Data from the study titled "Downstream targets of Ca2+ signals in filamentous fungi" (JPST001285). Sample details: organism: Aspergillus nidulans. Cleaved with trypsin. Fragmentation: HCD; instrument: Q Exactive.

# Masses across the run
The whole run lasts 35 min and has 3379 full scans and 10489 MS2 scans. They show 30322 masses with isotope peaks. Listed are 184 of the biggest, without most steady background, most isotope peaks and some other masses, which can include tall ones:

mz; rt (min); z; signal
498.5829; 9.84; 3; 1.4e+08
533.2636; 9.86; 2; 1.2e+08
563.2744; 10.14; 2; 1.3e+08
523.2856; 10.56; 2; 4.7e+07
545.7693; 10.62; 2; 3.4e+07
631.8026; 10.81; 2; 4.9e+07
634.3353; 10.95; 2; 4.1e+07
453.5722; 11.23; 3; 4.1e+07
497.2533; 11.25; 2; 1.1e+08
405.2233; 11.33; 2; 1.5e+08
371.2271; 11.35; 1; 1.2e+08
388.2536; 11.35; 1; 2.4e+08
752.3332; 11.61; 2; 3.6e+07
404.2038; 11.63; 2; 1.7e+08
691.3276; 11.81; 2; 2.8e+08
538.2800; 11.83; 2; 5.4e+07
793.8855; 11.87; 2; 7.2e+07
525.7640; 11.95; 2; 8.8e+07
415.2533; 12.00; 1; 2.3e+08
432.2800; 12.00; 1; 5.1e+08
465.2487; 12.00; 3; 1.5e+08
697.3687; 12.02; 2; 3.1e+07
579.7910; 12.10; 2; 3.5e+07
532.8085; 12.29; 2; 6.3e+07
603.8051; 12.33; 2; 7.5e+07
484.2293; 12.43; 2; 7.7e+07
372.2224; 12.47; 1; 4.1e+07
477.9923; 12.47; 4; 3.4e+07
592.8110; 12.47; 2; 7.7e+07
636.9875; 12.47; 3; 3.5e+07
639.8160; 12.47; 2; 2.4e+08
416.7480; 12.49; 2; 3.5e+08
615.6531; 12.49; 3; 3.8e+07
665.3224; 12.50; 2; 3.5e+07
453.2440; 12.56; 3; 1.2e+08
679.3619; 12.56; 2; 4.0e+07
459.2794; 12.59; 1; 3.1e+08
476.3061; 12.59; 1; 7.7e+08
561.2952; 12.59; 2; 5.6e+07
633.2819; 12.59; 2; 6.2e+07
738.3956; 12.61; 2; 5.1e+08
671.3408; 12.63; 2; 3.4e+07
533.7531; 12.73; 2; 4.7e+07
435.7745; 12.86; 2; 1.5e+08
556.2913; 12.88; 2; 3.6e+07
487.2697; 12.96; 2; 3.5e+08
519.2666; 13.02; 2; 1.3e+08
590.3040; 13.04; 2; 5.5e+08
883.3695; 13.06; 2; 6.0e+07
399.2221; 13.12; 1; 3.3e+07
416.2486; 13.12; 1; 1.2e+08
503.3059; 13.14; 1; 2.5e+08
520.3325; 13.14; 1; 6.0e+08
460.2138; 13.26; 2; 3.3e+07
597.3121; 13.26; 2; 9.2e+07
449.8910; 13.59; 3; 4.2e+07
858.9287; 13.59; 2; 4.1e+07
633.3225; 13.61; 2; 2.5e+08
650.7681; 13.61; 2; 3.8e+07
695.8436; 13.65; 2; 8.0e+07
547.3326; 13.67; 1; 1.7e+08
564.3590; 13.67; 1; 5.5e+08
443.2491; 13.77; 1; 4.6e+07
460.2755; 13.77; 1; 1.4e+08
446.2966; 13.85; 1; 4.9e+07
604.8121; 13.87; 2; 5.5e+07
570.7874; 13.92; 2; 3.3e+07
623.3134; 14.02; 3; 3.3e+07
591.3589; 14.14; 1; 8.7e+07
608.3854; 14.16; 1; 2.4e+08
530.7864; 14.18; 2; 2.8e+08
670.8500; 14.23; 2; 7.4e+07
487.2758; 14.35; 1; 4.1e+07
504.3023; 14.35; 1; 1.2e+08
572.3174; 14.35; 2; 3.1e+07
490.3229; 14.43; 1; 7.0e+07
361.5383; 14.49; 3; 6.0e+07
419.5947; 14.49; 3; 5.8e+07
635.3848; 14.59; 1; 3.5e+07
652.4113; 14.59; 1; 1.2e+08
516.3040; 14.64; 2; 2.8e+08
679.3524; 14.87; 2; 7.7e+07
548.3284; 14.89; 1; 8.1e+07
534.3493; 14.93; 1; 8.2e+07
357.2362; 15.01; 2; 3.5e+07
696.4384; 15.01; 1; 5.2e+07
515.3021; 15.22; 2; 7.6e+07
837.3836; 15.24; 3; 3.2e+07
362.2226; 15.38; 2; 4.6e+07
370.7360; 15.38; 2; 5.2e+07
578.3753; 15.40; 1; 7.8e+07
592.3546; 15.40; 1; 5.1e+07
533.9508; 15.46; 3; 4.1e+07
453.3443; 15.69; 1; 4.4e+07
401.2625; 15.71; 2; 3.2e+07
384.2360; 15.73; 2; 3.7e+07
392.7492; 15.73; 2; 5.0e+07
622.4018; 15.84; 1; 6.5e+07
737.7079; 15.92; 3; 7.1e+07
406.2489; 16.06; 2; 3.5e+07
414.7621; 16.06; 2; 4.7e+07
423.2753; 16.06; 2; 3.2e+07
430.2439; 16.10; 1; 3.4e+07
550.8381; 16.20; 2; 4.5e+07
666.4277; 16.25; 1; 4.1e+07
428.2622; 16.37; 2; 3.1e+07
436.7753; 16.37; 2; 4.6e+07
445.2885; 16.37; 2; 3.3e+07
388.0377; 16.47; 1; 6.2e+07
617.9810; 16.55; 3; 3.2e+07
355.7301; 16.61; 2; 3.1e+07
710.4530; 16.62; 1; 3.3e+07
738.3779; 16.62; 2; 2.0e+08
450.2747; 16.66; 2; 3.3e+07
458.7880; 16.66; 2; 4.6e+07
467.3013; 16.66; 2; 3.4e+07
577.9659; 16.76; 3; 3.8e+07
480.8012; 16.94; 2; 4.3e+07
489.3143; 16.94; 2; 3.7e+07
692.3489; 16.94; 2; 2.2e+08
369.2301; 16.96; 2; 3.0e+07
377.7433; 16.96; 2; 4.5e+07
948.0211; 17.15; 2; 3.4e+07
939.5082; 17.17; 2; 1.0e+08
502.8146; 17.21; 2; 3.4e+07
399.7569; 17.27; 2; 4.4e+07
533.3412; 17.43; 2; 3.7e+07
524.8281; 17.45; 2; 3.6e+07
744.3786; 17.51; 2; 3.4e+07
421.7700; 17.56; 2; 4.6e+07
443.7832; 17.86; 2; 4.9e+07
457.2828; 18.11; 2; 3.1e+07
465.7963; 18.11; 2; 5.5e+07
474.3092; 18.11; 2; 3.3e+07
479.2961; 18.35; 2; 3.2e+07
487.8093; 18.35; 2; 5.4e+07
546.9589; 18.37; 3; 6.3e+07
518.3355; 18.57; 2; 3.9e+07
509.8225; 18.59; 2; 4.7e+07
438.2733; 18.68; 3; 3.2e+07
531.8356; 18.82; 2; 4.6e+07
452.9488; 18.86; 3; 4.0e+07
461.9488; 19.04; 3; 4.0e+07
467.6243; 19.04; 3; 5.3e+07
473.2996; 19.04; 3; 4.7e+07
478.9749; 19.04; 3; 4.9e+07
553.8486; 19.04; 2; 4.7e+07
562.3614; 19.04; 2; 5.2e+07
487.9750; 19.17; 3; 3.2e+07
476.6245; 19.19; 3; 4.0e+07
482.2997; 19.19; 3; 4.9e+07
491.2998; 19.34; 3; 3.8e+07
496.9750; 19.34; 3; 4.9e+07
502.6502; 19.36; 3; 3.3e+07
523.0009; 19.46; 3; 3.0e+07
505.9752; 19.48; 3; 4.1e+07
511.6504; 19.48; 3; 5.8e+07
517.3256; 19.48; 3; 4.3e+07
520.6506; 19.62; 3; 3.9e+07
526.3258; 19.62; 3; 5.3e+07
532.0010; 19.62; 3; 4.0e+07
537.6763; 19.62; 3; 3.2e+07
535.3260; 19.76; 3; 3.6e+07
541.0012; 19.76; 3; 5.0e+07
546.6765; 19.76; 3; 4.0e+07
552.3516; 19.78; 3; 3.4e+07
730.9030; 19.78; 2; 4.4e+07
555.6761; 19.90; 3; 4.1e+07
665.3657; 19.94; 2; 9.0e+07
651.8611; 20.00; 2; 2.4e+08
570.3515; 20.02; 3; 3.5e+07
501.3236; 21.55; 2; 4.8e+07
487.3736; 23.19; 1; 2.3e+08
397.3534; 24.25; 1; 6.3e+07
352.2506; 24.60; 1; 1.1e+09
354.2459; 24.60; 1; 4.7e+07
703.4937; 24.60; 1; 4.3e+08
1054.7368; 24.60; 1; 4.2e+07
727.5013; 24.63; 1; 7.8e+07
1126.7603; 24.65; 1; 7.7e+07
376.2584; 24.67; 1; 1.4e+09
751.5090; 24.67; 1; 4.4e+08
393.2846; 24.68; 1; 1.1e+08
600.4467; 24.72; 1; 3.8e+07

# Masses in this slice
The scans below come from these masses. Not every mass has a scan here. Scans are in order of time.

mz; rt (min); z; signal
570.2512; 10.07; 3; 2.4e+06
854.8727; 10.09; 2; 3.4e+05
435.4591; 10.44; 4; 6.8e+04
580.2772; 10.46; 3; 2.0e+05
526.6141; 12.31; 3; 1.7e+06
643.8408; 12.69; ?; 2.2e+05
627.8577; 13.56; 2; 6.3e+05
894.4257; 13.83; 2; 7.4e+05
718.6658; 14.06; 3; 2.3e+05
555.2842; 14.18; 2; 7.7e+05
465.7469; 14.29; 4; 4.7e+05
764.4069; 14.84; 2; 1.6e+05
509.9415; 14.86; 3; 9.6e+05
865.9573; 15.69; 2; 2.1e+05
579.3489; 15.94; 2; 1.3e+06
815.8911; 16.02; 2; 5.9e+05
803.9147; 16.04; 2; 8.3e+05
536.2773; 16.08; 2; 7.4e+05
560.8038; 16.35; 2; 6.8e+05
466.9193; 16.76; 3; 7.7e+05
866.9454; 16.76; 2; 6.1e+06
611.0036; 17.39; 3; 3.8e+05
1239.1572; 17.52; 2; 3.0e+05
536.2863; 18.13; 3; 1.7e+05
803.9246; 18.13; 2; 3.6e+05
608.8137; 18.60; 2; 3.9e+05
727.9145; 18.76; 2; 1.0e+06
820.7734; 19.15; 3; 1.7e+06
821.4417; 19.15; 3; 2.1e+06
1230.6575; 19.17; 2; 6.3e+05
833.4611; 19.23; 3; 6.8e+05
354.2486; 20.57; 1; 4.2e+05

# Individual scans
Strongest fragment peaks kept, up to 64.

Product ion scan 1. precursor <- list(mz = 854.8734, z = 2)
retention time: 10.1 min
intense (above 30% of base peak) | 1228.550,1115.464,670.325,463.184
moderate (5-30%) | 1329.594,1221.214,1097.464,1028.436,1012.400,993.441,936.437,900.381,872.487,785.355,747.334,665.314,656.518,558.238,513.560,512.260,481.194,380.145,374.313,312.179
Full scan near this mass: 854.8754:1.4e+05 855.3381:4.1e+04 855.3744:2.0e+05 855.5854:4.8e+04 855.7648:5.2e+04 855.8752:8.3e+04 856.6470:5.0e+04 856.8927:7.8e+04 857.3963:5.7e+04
Candidate: SEYTLSQDDGTAEHR
Probability: 99%
Explained peaks: y2 at 312.179 | b3 at 380.145 | b4-H2O at 463.184 | b4 at 481.194 | y4 at 512.260 | y10²⁺ at 558.238 | y12²⁺ at 665.314 | y6 at 670.325 | y7 at 785.355 | y8 at 900.381 | y9 at 1028.436 | y10-H2O at 1097.464 | y10 at 1115.464 | y11 at 1228.550 | y12 at 1329.594

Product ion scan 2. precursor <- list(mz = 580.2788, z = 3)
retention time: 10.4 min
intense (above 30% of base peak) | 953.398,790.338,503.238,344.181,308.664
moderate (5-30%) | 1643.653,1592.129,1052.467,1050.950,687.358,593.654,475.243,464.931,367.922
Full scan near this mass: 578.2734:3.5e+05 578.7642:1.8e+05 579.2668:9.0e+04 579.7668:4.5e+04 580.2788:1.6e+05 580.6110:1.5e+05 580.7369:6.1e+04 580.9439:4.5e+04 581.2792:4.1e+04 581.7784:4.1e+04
Candidate: HVEHIAVYGEGNEER
Probability: 90%
Explained peaks: b5²⁺ at 308.664 | b6²⁺ at 344.181 | b8²⁺ at 475.243 | b4 at 503.238 | b6 at 687.358 | y7 at 790.338 | y8 at 953.398 | y9 at 1052.467

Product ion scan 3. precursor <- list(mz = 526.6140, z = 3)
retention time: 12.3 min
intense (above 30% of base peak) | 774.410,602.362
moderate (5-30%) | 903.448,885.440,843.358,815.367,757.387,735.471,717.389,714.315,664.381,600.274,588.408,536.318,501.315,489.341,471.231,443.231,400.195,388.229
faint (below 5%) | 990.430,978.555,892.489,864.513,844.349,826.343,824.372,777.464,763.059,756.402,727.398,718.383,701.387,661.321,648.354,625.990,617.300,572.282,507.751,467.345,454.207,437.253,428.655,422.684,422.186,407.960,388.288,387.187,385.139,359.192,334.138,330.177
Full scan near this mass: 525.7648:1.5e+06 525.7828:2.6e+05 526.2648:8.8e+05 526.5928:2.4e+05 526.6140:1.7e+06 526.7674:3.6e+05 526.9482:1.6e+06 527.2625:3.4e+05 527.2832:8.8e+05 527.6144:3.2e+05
Candidate: [+27.9949]-RTNAENEFVTIKK
Probability: 60%
Competing matches: RT[+27.9949]NAENEFVTIKK [25%]
Explained peaks for the first candidate: y3 at 388.288 | b3 at 400.195 | b7²⁺ at 422.186 | b7²⁺ 13C at 422.684 | b4-NH3 at 454.207 | b4 at 471.231 | y4 at 489.341 | a5 at 572.282 | y5 at 588.408 | b5 at 600.274 | b6 at 714.315 | y6 at 735.471 | a7 at 815.367 | b7-NH3 at 826.343 | b7 at 843.358 | y7 at 864.513 | y8 at 978.555 | b8 at 990.430

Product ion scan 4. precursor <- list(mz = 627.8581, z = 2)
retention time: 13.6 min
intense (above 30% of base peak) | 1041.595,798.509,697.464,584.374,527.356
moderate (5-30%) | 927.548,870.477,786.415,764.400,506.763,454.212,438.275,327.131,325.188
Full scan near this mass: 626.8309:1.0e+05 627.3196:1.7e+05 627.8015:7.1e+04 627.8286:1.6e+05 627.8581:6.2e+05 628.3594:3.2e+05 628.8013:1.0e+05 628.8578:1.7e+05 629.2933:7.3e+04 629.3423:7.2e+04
Candidate: NVNETIGPAVIK
Probability: 99%
Explained peaks: internal GPAV at 325.188 | y5 at 527.356 | y6 at 584.374 | y7 at 697.464 | y8 at 798.509 | y9 at 927.548 | y10 at 1041.595

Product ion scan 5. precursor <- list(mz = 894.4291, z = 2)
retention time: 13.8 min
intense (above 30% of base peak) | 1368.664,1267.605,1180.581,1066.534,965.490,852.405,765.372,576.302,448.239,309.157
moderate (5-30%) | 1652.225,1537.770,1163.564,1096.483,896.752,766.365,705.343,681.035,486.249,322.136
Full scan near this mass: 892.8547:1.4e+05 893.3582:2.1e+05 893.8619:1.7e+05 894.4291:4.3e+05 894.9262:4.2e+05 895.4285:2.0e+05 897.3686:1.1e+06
Candidate: AYGQTSNTLFEQAETK
Probability: 99%
Explained peaks: y4 at 448.239 | y5 at 576.302 | y6 at 705.343 | y7 at 852.405 | y8 at 965.490 | y9 at 1066.534 | y10-NH3 at 1163.564 | y10 at 1180.581 | y11 at 1267.605 | y12 at 1368.664

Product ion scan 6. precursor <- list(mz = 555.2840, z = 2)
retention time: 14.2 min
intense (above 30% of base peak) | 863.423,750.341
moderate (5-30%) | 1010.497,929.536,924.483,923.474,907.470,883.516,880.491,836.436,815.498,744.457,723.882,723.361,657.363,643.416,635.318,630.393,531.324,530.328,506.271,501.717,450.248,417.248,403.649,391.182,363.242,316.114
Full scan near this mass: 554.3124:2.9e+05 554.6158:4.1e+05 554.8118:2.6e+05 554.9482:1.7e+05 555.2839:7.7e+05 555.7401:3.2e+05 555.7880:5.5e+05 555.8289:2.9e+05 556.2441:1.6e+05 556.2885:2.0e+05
Candidate: VFIDEAYPR
Probability: 99%
Explained peaks: internal DEA at 316.114 | y4 at 506.271 | y5 at 635.318 | y6 at 750.341 | y7 at 863.423 | y8 at 1010.497

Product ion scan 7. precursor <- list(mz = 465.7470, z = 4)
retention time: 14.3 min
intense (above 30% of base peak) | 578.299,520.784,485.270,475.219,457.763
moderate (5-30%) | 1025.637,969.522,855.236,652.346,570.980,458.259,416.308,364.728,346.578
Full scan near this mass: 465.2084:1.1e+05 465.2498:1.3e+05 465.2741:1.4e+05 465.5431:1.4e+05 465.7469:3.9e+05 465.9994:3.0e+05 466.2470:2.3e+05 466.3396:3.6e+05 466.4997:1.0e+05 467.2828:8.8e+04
Candidate: YEVTVIDAPGHRDFIK
Probability: 60%
Explained peaks: b4-H2O at 475.219 | y8²⁺ at 485.270 | y9²⁺ at 520.784 | y10²⁺ at 578.299 | y8 at 969.522

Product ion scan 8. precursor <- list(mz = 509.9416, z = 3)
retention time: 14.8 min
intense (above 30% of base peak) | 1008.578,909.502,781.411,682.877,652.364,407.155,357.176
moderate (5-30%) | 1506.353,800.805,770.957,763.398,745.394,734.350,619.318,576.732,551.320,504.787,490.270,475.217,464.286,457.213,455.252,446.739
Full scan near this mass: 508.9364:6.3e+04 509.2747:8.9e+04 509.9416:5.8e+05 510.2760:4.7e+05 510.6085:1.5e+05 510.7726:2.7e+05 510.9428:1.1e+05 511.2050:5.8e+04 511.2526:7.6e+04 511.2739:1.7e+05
Candidate: YNEIVKETSGFIK
Probability: 99%
Explained peaks: internal NEI at 357.176 | b3 at 407.155 | y8-NH3²⁺ at 446.739 | y8²⁺ at 455.252 | y4 at 464.286 | y9²⁺ at 504.787 | y5 at 551.320 | b5 at 619.318 | y6 at 652.364 | y12²⁺ at 682.877 | y7-H2O at 763.398 | y7 at 781.411 | y8 at 909.502 | y9 at 1008.578

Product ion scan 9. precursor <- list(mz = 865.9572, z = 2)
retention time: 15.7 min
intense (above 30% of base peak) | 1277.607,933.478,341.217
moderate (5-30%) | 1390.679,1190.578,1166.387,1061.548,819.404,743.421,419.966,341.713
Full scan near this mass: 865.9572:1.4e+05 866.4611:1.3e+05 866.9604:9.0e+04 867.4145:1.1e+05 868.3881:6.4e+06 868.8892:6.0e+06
Candidate: VQLLSEQPQTVDFAR
Probability: 90%
Explained peaks: b3 at 341.217 | y7-NH3 at 819.404 | y8 at 933.478 | y10 at 1190.578 | y11 at 1277.607

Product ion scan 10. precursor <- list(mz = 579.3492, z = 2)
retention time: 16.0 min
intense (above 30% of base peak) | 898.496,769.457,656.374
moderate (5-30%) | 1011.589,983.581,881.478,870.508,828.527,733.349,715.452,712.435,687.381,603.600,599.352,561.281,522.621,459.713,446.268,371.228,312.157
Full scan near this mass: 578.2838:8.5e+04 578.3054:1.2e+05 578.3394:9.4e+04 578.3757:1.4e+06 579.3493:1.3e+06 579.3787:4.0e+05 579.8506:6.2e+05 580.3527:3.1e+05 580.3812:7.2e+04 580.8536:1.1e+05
Candidate: RD[+57.0215]TLLLELK
Probability: 45%
Competing matches: RDTLLLE[+57.0215]LK [25%]
Explained peaks for the first candidate: y3-H2O at 371.228 | b5 at 656.374 | b6 at 769.457 | a7 at 870.508 | b7-NH3 at 881.478 | b7 at 898.496 | y8-H2O at 983.581 | b8 at 1011.589

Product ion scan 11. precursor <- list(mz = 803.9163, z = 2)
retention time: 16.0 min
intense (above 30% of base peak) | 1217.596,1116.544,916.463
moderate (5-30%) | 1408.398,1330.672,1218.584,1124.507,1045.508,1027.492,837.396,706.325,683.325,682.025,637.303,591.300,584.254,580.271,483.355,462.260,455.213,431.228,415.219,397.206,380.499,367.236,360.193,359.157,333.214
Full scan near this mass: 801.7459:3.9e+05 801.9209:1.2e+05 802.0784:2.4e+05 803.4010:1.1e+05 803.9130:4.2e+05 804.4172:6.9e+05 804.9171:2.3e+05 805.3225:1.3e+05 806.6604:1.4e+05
Candidate: LYLTAEPLDEEVSK
Probability: 99%
Explained peaks: y3 at 333.214 | internal LTAE at 415.219 | internal EPLD at 455.213 | y4 at 462.260 | internal PLDEE at 584.254 | y5 at 591.300 | internal PLDEEV at 683.325 | y6 at 706.325 | y8 at 916.463 | y9-H2O at 1027.492 | y9 at 1045.508 | y10 at 1116.544 | y11 at 1217.596 | y12 at 1330.672

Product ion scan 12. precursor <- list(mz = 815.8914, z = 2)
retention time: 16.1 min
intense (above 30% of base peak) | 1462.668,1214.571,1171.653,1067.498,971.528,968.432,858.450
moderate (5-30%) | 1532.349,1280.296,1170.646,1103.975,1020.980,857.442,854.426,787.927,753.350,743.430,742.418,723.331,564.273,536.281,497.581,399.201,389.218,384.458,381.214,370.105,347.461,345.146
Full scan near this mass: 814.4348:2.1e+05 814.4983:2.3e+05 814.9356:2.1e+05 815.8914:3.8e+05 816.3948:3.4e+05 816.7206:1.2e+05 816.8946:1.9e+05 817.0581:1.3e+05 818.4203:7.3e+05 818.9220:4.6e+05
Candidate: APTFFVSQEDQSFK
Probability: 90%
Explained peaks: y3 at 381.214 | b4-H2O at 399.201 | b5 at 564.273 | y12-NH3²⁺ at 723.331 | y6 at 753.350 | y8 at 968.432 | y9 at 1067.498 | y10 at 1214.571 | y12 at 1462.668

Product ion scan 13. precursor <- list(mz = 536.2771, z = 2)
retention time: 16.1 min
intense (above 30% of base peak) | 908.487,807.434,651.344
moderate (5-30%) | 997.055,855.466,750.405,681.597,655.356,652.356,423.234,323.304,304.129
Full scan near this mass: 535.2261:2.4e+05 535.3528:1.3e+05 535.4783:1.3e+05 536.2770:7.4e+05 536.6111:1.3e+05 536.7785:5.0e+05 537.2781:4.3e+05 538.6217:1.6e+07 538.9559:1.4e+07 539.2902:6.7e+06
Candidate: YTGVDLFTR
Probability: 99%
Explained peaks: b3-H2O at 304.129 | y3 at 423.234 | y5 at 651.344 | y6 at 750.405 | y7 at 807.434 | y8 at 908.487

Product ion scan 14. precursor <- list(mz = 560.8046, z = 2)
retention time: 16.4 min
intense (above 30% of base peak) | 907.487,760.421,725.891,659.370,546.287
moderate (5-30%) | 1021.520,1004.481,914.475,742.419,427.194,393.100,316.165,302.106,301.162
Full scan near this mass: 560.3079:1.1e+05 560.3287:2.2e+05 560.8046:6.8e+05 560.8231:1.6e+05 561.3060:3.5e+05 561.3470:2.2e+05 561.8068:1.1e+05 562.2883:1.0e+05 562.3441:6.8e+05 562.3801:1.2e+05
Candidate: VNFTIEELR
Probability: 99%
Explained peaks: y4 at 546.287 | y5 at 659.370 | y6 at 760.421 | y7 at 907.487 | y8 at 1021.520

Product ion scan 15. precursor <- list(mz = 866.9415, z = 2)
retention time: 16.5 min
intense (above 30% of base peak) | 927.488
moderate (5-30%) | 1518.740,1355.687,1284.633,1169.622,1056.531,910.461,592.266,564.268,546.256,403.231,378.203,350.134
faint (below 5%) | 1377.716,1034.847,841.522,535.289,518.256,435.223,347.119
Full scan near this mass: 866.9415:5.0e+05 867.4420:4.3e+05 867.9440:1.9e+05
Candidate: TIYADLEPNVVDEVR
Probability: 99%
Explained peaks: internal YAD at 350.134 | b3 at 378.203 | y3 at 403.231 | y4 at 518.256 | b5-H2O at 546.256 | b5 at 564.268 | y8-NH3 at 910.461 | y8 at 927.488 | y9 at 1056.531 | y10 at 1169.622 | y11 at 1284.633 | y12 at 1355.687 | y13 at 1518.740

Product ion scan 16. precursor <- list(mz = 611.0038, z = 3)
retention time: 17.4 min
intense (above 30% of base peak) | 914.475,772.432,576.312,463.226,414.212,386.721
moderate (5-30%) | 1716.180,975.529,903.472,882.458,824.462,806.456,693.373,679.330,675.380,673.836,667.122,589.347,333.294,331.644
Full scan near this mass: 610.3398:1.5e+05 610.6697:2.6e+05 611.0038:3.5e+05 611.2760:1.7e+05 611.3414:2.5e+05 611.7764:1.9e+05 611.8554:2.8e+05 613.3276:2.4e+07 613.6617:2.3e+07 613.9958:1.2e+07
Candidate: IHYPLISYAPVISSNR via the M+1 peak
Probability: 90%
Explained peaks: y7²⁺ at 386.721 | b3 at 414.212 | y4 at 463.226 | y5 at 576.312 | y6 at 675.380 | y7 at 772.432 | b7-H2O at 806.456 | b7 at 824.462

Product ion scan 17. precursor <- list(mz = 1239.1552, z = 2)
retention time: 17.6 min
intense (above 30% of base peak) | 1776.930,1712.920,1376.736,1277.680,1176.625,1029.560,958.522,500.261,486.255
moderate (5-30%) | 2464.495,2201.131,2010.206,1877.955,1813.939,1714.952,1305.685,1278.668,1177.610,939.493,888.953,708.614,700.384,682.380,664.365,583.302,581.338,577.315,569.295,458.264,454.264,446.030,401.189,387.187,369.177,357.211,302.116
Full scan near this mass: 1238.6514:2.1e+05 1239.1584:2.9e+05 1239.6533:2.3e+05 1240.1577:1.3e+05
Candidate: VETGVITPGM[+15.9949]VVTFAPANVTTEVK via the M+1 peak
Probability: 75%
Competing matches: VETGVITP[+15.9949]GMVVTFAPANVTTEVK via the M+1 peak [10%]
Explained peaks for the first candidate: internal PGM[+15.9949] at 302.116 | y3-H2O at 357.211 | b4-H2O at 369.177 | b4 at 387.187 | y4-H2O at 458.264 | b5 at 486.255 | y5 at 577.315 | b6-H2O at 581.338 | b7-H2O at 682.380 | b7 at 700.384 | y17²⁺ at 888.953 | y18²⁺ at 939.493 | y9 at 958.522 | y10 at 1029.560 | y11 at 1176.625 | y12 at 1277.680 | y13 at 1376.736 | y17-CH4SO at 1712.920 | y17 at 1776.930 | y18 at 1877.955

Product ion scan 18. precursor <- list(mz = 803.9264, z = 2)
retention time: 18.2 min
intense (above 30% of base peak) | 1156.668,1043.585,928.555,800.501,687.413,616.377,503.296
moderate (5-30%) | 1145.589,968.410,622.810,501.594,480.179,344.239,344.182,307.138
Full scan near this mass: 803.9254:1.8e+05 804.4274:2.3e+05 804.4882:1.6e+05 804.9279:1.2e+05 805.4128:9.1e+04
Candidate: GYTELDQLAINTIR
Probability: 99%
Explained peaks: internal TEL at 344.182 | y4 at 503.296 | y5 at 616.377 | y6 at 687.413 | y7 at 800.501 | y8 at 928.555 | y9 at 1043.585 | y10 at 1156.668

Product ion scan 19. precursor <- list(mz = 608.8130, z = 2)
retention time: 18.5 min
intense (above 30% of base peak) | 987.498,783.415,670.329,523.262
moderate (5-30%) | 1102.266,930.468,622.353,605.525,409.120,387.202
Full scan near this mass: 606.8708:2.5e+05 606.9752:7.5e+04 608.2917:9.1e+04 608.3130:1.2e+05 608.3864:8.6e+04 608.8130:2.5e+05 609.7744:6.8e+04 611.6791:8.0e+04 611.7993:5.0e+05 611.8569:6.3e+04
Candidate: EVGFLFGQYR via the M+1 peak
Probability: 99%
Explained peaks: y4 at 523.262 | y5 at 670.329 | y6 at 783.415 | y8 at 987.498

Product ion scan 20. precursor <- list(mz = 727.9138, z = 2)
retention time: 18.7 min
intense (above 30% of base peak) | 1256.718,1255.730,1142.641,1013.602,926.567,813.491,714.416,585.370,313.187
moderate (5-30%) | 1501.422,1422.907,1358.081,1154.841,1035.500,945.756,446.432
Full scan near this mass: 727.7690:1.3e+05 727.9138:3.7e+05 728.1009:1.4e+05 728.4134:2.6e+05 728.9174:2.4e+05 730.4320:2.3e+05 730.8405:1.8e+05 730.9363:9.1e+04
Candidate: AQLESLVEPLISR
Probability: 99%
Explained peaks: b3 at 313.187 | y5 at 585.370 | y6 at 714.416 | y7 at 813.491 | y8 at 926.567 | y9 at 1013.602 | y10 at 1142.641 | y11 at 1255.730

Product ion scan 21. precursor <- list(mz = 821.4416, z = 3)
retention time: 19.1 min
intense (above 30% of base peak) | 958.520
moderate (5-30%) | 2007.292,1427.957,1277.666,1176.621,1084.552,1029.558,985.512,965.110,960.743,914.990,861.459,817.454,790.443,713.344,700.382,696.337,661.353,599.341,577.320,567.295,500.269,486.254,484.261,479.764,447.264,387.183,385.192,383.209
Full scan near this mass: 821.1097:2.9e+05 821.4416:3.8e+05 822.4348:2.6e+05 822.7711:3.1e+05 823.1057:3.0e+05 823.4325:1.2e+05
Candidate: VETGVITPGMVVTFAPANVTTEVK via the M+2 peak
Probability: 99%
Explained peaks: internal PGMV at 385.192 | b4 at 387.183 | y9²⁺ at 479.764 | internal PGMVV at 484.261 | b5 at 486.254 | y5 at 577.320 | b6 at 599.341 | b7 at 700.382 | y7 at 790.443 | y8 at 861.459 | y9 at 958.520 | b10 at 985.512 | y10 at 1029.558 | b11 at 1084.552 | y11 at 1176.621 | y12 at 1277.666

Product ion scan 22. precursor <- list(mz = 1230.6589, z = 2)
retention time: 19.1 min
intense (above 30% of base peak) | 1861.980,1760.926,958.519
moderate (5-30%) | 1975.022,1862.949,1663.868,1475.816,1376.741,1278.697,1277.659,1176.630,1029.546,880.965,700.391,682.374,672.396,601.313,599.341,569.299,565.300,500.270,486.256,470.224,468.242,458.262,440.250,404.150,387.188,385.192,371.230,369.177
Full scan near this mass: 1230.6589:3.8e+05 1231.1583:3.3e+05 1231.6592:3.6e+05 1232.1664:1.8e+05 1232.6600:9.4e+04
Candidate: VETGVITPGMVVTFAPANVTTEVK
Probability: 90%
Explained peaks: b4-H2O at 369.177 | internal TGVI at 371.230 | internal PGMV at 385.192 | b4 at 387.188 | y4-H2O at 458.262 | b5-H2O at 468.242 | b5 at 486.256 | b6 at 599.341 | a7 at 672.396 | b7-H2O at 682.374 | b7 at 700.391 | y17²⁺ at 880.965 | y9 at 958.519 | y10 at 1029.546 | y11 at 1176.630 | y12 at 1277.659 | y13 at 1376.741 | y14 at 1475.816 | y16 at 1663.868 | y17 at 1760.926 | y18 at 1861.980

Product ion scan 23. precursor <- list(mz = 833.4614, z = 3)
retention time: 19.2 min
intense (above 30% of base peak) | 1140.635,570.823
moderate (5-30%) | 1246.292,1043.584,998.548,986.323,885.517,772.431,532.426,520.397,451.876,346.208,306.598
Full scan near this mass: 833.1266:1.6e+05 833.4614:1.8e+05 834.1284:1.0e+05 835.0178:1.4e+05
Candidate: LVQGSVLSVDYPVPSAIQNAIQAK via the M+1 peak
Probability: 90%
Explained peaks: y3 at 346.208 | y11²⁺ at 570.823 | y7 at 772.431 | y8 at 885.517 | b10 at 998.548 | y10 at 1043.584 | y11 at 1140.635

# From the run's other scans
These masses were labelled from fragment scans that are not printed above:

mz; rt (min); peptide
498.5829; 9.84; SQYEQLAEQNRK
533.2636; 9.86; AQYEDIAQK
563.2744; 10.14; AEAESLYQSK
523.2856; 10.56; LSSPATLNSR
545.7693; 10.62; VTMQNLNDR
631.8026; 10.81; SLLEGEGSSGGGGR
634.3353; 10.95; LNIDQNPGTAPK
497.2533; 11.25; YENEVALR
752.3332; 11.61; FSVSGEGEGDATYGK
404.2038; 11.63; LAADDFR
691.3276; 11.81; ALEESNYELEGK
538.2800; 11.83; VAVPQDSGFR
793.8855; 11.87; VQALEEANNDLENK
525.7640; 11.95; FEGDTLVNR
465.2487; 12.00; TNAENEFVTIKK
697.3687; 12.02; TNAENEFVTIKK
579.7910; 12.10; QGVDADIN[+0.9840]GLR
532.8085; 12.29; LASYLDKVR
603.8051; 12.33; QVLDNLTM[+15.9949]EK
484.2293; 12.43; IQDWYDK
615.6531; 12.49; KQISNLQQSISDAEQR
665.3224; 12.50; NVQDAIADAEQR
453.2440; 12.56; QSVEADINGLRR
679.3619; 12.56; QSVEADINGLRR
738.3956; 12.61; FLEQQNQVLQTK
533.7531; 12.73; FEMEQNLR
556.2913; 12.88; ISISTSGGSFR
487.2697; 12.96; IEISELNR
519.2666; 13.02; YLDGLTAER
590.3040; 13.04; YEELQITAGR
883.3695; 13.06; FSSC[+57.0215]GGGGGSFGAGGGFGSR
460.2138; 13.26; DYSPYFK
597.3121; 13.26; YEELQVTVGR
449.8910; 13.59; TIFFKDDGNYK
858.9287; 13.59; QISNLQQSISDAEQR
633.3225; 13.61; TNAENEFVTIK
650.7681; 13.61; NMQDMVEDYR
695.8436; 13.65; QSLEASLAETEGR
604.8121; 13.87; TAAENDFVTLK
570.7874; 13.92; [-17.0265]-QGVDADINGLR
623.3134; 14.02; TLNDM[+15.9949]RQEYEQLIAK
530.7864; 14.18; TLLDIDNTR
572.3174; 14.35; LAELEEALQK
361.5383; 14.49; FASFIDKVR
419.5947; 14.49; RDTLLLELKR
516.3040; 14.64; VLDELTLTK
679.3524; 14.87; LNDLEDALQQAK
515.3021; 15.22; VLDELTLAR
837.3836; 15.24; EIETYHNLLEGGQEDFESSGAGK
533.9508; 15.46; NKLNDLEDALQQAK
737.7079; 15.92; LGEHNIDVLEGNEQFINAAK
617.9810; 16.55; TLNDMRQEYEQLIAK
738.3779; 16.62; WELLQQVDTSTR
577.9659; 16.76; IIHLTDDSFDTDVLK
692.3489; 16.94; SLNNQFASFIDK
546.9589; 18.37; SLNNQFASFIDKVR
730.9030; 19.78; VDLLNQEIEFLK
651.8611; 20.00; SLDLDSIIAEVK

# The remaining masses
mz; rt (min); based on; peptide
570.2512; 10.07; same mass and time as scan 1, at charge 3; SEYTLSQDDGTAEHR
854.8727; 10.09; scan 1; SEYTLSQDDGTAEHR
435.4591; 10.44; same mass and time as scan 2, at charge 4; HVEHIAVYGEGNEER
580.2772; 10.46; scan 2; HVEHIAVYGEGNEER
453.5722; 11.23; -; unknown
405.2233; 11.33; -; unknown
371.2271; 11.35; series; probably a PEG-type polymer or detergent, in a series with steps of C2H4O
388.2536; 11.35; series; probably a PEG-type polymer or detergent, in a series with steps of C2H4O
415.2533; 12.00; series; probably a PEG-type polymer or detergent, in a series with steps of C2H4O
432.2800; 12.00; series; probably a PEG-type polymer or detergent, in a series with steps of C2H4O
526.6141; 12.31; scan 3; [+27.9949]-RTNAENEFVTIKK (site uncertain)
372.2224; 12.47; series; probably a PEG-type polymer or detergent, in a series with steps of C2H4O
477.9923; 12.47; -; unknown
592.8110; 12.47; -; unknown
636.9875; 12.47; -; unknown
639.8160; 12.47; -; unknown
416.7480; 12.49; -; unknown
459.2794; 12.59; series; probably a PEG-type polymer or detergent, in a series with steps of C2H4O
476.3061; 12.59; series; probably a PEG-type polymer or detergent, in a series with steps of C2H4O
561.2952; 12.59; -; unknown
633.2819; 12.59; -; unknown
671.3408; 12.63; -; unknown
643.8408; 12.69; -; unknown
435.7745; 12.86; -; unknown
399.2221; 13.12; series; probably a PEG-type polymer or detergent, in a series with steps of C2H4O
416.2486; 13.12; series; probably a PEG-type polymer or detergent, in a series with steps of C2H4O
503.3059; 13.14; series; probably a PEG-type polymer or detergent, in a series with steps of C2H4O
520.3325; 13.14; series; probably a PEG-type polymer or detergent, in a series with steps of C2H4O
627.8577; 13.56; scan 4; NVNETIGPAVIK
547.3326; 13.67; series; probably a PEG-type polymer or detergent, in a series with steps of C2H4O
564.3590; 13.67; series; probably a PEG-type polymer or detergent, in a series with steps of C2H4O
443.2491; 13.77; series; probably a PEG-type polymer or detergent, in a series with steps of C2H4O
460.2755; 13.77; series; probably a PEG-type polymer or detergent, in a series with steps of C2H4O
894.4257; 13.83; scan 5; AYGQTSNTLFEQAETK
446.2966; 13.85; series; probably a PEG-type polymer or detergent, in a series with steps of C2H4O
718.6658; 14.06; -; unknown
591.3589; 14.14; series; probably a PEG-type polymer or detergent, in a series with steps of C2H4O
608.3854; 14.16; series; probably a PEG-type polymer or detergent, in a series with steps of C2H4O
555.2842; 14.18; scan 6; VFIDEAYPR
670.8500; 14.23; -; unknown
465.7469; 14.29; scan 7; YEVTVIDAPGHRDFIK (uncertain)
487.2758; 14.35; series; probably a PEG-type polymer or detergent, in a series with steps of C2H4O
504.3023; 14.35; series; probably a PEG-type polymer or detergent, in a series with steps of C2H4O
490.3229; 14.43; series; probably a PEG-type polymer or detergent, in a series with steps of C2H4O
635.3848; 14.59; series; probably a PEG-type polymer or detergent, in a series with steps of C2H4O
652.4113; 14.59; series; probably a PEG-type polymer or detergent, in a series with steps of C2H4O
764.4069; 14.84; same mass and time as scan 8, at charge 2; YNEIVKETSGFIK
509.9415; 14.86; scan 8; YNEIVKETSGFIK
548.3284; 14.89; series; probably a PEG-type polymer or detergent, in a series with steps of C2H4O
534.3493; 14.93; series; probably a PEG-type polymer or detergent, in a series with steps of C2H4O
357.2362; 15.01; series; probably a PEG-type polymer or detergent, in a series with steps of C2H4O
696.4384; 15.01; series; probably a PEG-type polymer or detergent, in a series with steps of C2H4O
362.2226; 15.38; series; probably a PEG-type polymer or detergent, in a series with steps of C2H4O
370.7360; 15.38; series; probably a PEG-type polymer or detergent, in a series with steps of C2H4O
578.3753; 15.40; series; probably a PEG-type polymer or detergent, in a series with steps of C2H4O
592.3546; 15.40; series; probably a PEG-type polymer or detergent, in a series with steps of C2H4O
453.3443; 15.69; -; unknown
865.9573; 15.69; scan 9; VQLLSEQPQTVDFAR
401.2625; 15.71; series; probably a PEG-type polymer or detergent, in a series with steps of C2H4O
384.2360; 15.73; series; probably a PEG-type polymer or detergent, in a series with steps of C2H4O
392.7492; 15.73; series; probably a PEG-type polymer or detergent, in a series with steps of C2H4O
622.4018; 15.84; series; probably a PEG-type polymer or detergent, in a series with steps of C2H4O
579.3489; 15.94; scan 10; RD[+57.0215]TLLLELK (only a guess)
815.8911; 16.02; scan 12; APTFFVSQEDQSFK
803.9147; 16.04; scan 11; LYLTAEPLDEEVSK
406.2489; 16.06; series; probably a PEG-type polymer or detergent, in a series with steps of C2H4O
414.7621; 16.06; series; probably a PEG-type polymer or detergent, in a series with steps of C2H4O
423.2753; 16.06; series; probably a PEG-type polymer or detergent, in a series with steps of C2H4O
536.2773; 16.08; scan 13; YTGVDLFTR
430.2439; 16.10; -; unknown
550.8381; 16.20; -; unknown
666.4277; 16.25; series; probably a PEG-type polymer or detergent, in a series with steps of C2H4O
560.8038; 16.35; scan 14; VNFTIEELR
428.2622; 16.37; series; probably a PEG-type polymer or detergent, in a series with steps of C2H4O
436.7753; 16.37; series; probably a PEG-type polymer or detergent, in a series with steps of C2H4O
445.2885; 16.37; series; probably a PEG-type polymer or detergent, in a series with steps of C2H4O
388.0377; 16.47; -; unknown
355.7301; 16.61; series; probably a PEG-type polymer or detergent, in a series with steps of C2H4O
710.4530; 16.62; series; probably a PEG-type polymer or detergent, in a series with steps of C2H4O
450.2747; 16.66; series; probably a PEG-type polymer or detergent, in a series with steps of C2H4O
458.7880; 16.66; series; probably a PEG-type polymer or detergent, in a series with steps of C2H4O
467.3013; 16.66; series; probably a PEG-type polymer or detergent, in a series with steps of C2H4O
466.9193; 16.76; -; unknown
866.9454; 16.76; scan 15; TIYADLEPNVVDEVR
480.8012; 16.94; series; probably a PEG-type polymer or detergent, in a series with steps of C2H4O
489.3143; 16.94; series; probably a PEG-type polymer or detergent, in a series with steps of C2H4O
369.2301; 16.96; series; probably a PEG-type polymer or detergent, in a series with steps of C2H4O
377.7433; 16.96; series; probably a PEG-type polymer or detergent, in a series with steps of C2H4O
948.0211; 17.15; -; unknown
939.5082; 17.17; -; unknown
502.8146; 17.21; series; probably a PEG-type polymer or detergent, in a series with steps of C2H4O
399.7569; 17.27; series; probably a PEG-type polymer or detergent, in a series with steps of C2H4O
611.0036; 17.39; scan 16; IHYPLISYAPVISSNR via the M+1 peak
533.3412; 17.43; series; probably a PEG-type polymer or detergent, in a series with steps of C2H4O
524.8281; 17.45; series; probably a PEG-type polymer or detergent, in a series with steps of C2H4O
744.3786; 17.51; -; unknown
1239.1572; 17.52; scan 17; VETGVITPGM[+15.9949]VVTFAPANVTTEVK via the M+1 peak (site uncertain)
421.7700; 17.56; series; probably a PEG-type polymer or detergent, in a series with steps of C2H4O
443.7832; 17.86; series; probably a PEG-type polymer or detergent, in a series with steps of C2H4O
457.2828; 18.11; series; probably a PEG-type polymer or detergent, in a series with steps of C2H4O
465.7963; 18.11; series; probably a PEG-type polymer or detergent, in a series with steps of C2H4O
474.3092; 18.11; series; probably a PEG-type polymer or detergent, in a series with steps of C2H4O
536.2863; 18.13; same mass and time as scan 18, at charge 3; GYTELDQLAINTIR
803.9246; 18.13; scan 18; GYTELDQLAINTIR
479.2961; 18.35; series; probably a PEG-type polymer or detergent, in a series with steps of C2H4O
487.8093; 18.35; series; probably a PEG-type polymer or detergent, in a series with steps of C2H4O
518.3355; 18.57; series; probably a PEG-type polymer or detergent, in a series with steps of C2H4O
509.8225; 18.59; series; probably a PEG-type polymer or detergent, in a series with steps of C2H4O
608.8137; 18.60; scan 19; EVGFLFGQYR via the M+1 peak
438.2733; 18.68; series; probably a PEG-type polymer or detergent, in a series with steps of C2H4O
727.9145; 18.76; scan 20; AQLESLVEPLISR
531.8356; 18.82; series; probably a PEG-type polymer or detergent, in a series with steps of C2H4O
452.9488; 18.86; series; probably a PEG-type polymer or detergent, in a series with steps of C2H4O
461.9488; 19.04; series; probably a PEG-type polymer or detergent, in a series with steps of C2H4O
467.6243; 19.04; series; probably a PEG-type polymer or detergent, in a series with steps of C2H4O
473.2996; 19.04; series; probably a PEG-type polymer or detergent, in a series with steps of C2H4O
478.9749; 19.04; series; probably a PEG-type polymer or detergent, in a series with steps of C2H4O
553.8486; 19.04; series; probably a PEG-type polymer or detergent, in a series with steps of C2H4O
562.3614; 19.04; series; probably a PEG-type polymer or detergent, in a series with steps of C2H4O
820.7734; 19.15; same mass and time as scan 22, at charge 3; VETGVITPGMVVTFAPANVTTEVK
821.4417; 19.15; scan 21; VETGVITPGMVVTFAPANVTTEVK via the M+2 peak
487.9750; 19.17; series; probably a PEG-type polymer or detergent, in a series with steps of C2H4O
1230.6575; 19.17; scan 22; VETGVITPGMVVTFAPANVTTEVK
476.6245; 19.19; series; probably a PEG-type polymer or detergent, in a series with steps of C2H4O
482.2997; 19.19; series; probably a PEG-type polymer or detergent, in a series with steps of C2H4O
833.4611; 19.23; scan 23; LVQGSVLSVDYPVPSAIQNAIQAK via the M+1 peak
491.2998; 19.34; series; probably a PEG-type polymer or detergent, in a series with steps of C2H4O
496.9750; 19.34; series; probably a PEG-type polymer or detergent, in a series with steps of C2H4O
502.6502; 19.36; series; probably a PEG-type polymer or detergent, in a series with steps of C2H4O
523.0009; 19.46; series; probably a PEG-type polymer or detergent, in a series with steps of C2H4O
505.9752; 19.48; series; probably a PEG-type polymer or detergent, in a series with steps of C2H4O
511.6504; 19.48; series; probably a PEG-type polymer or detergent, in a series with steps of C2H4O
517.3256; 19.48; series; probably a PEG-type polymer or detergent, in a series with steps of C2H4O
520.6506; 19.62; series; probably a PEG-type polymer or detergent, in a series with steps of C2H4O
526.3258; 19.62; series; probably a PEG-type polymer or detergent, in a series with steps of C2H4O
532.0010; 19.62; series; probably a PEG-type polymer or detergent, in a series with steps of C2H4O
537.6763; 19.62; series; probably a PEG-type polymer or detergent, in a series with steps of C2H4O
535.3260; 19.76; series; probably a PEG-type polymer or detergent, in a series with steps of C2H4O
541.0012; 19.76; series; probably a PEG-type polymer or detergent, in a series with steps of C2H4O
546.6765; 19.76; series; probably a PEG-type polymer or detergent, in a series with steps of C2H4O
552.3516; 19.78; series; probably a PEG-type polymer or detergent, in a series with steps of C2H4O
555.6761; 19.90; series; probably a PEG-type polymer or detergent, in a series with steps of C2H4O
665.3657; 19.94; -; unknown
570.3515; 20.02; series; probably a PEG-type polymer or detergent, in a series with steps of C2H4O
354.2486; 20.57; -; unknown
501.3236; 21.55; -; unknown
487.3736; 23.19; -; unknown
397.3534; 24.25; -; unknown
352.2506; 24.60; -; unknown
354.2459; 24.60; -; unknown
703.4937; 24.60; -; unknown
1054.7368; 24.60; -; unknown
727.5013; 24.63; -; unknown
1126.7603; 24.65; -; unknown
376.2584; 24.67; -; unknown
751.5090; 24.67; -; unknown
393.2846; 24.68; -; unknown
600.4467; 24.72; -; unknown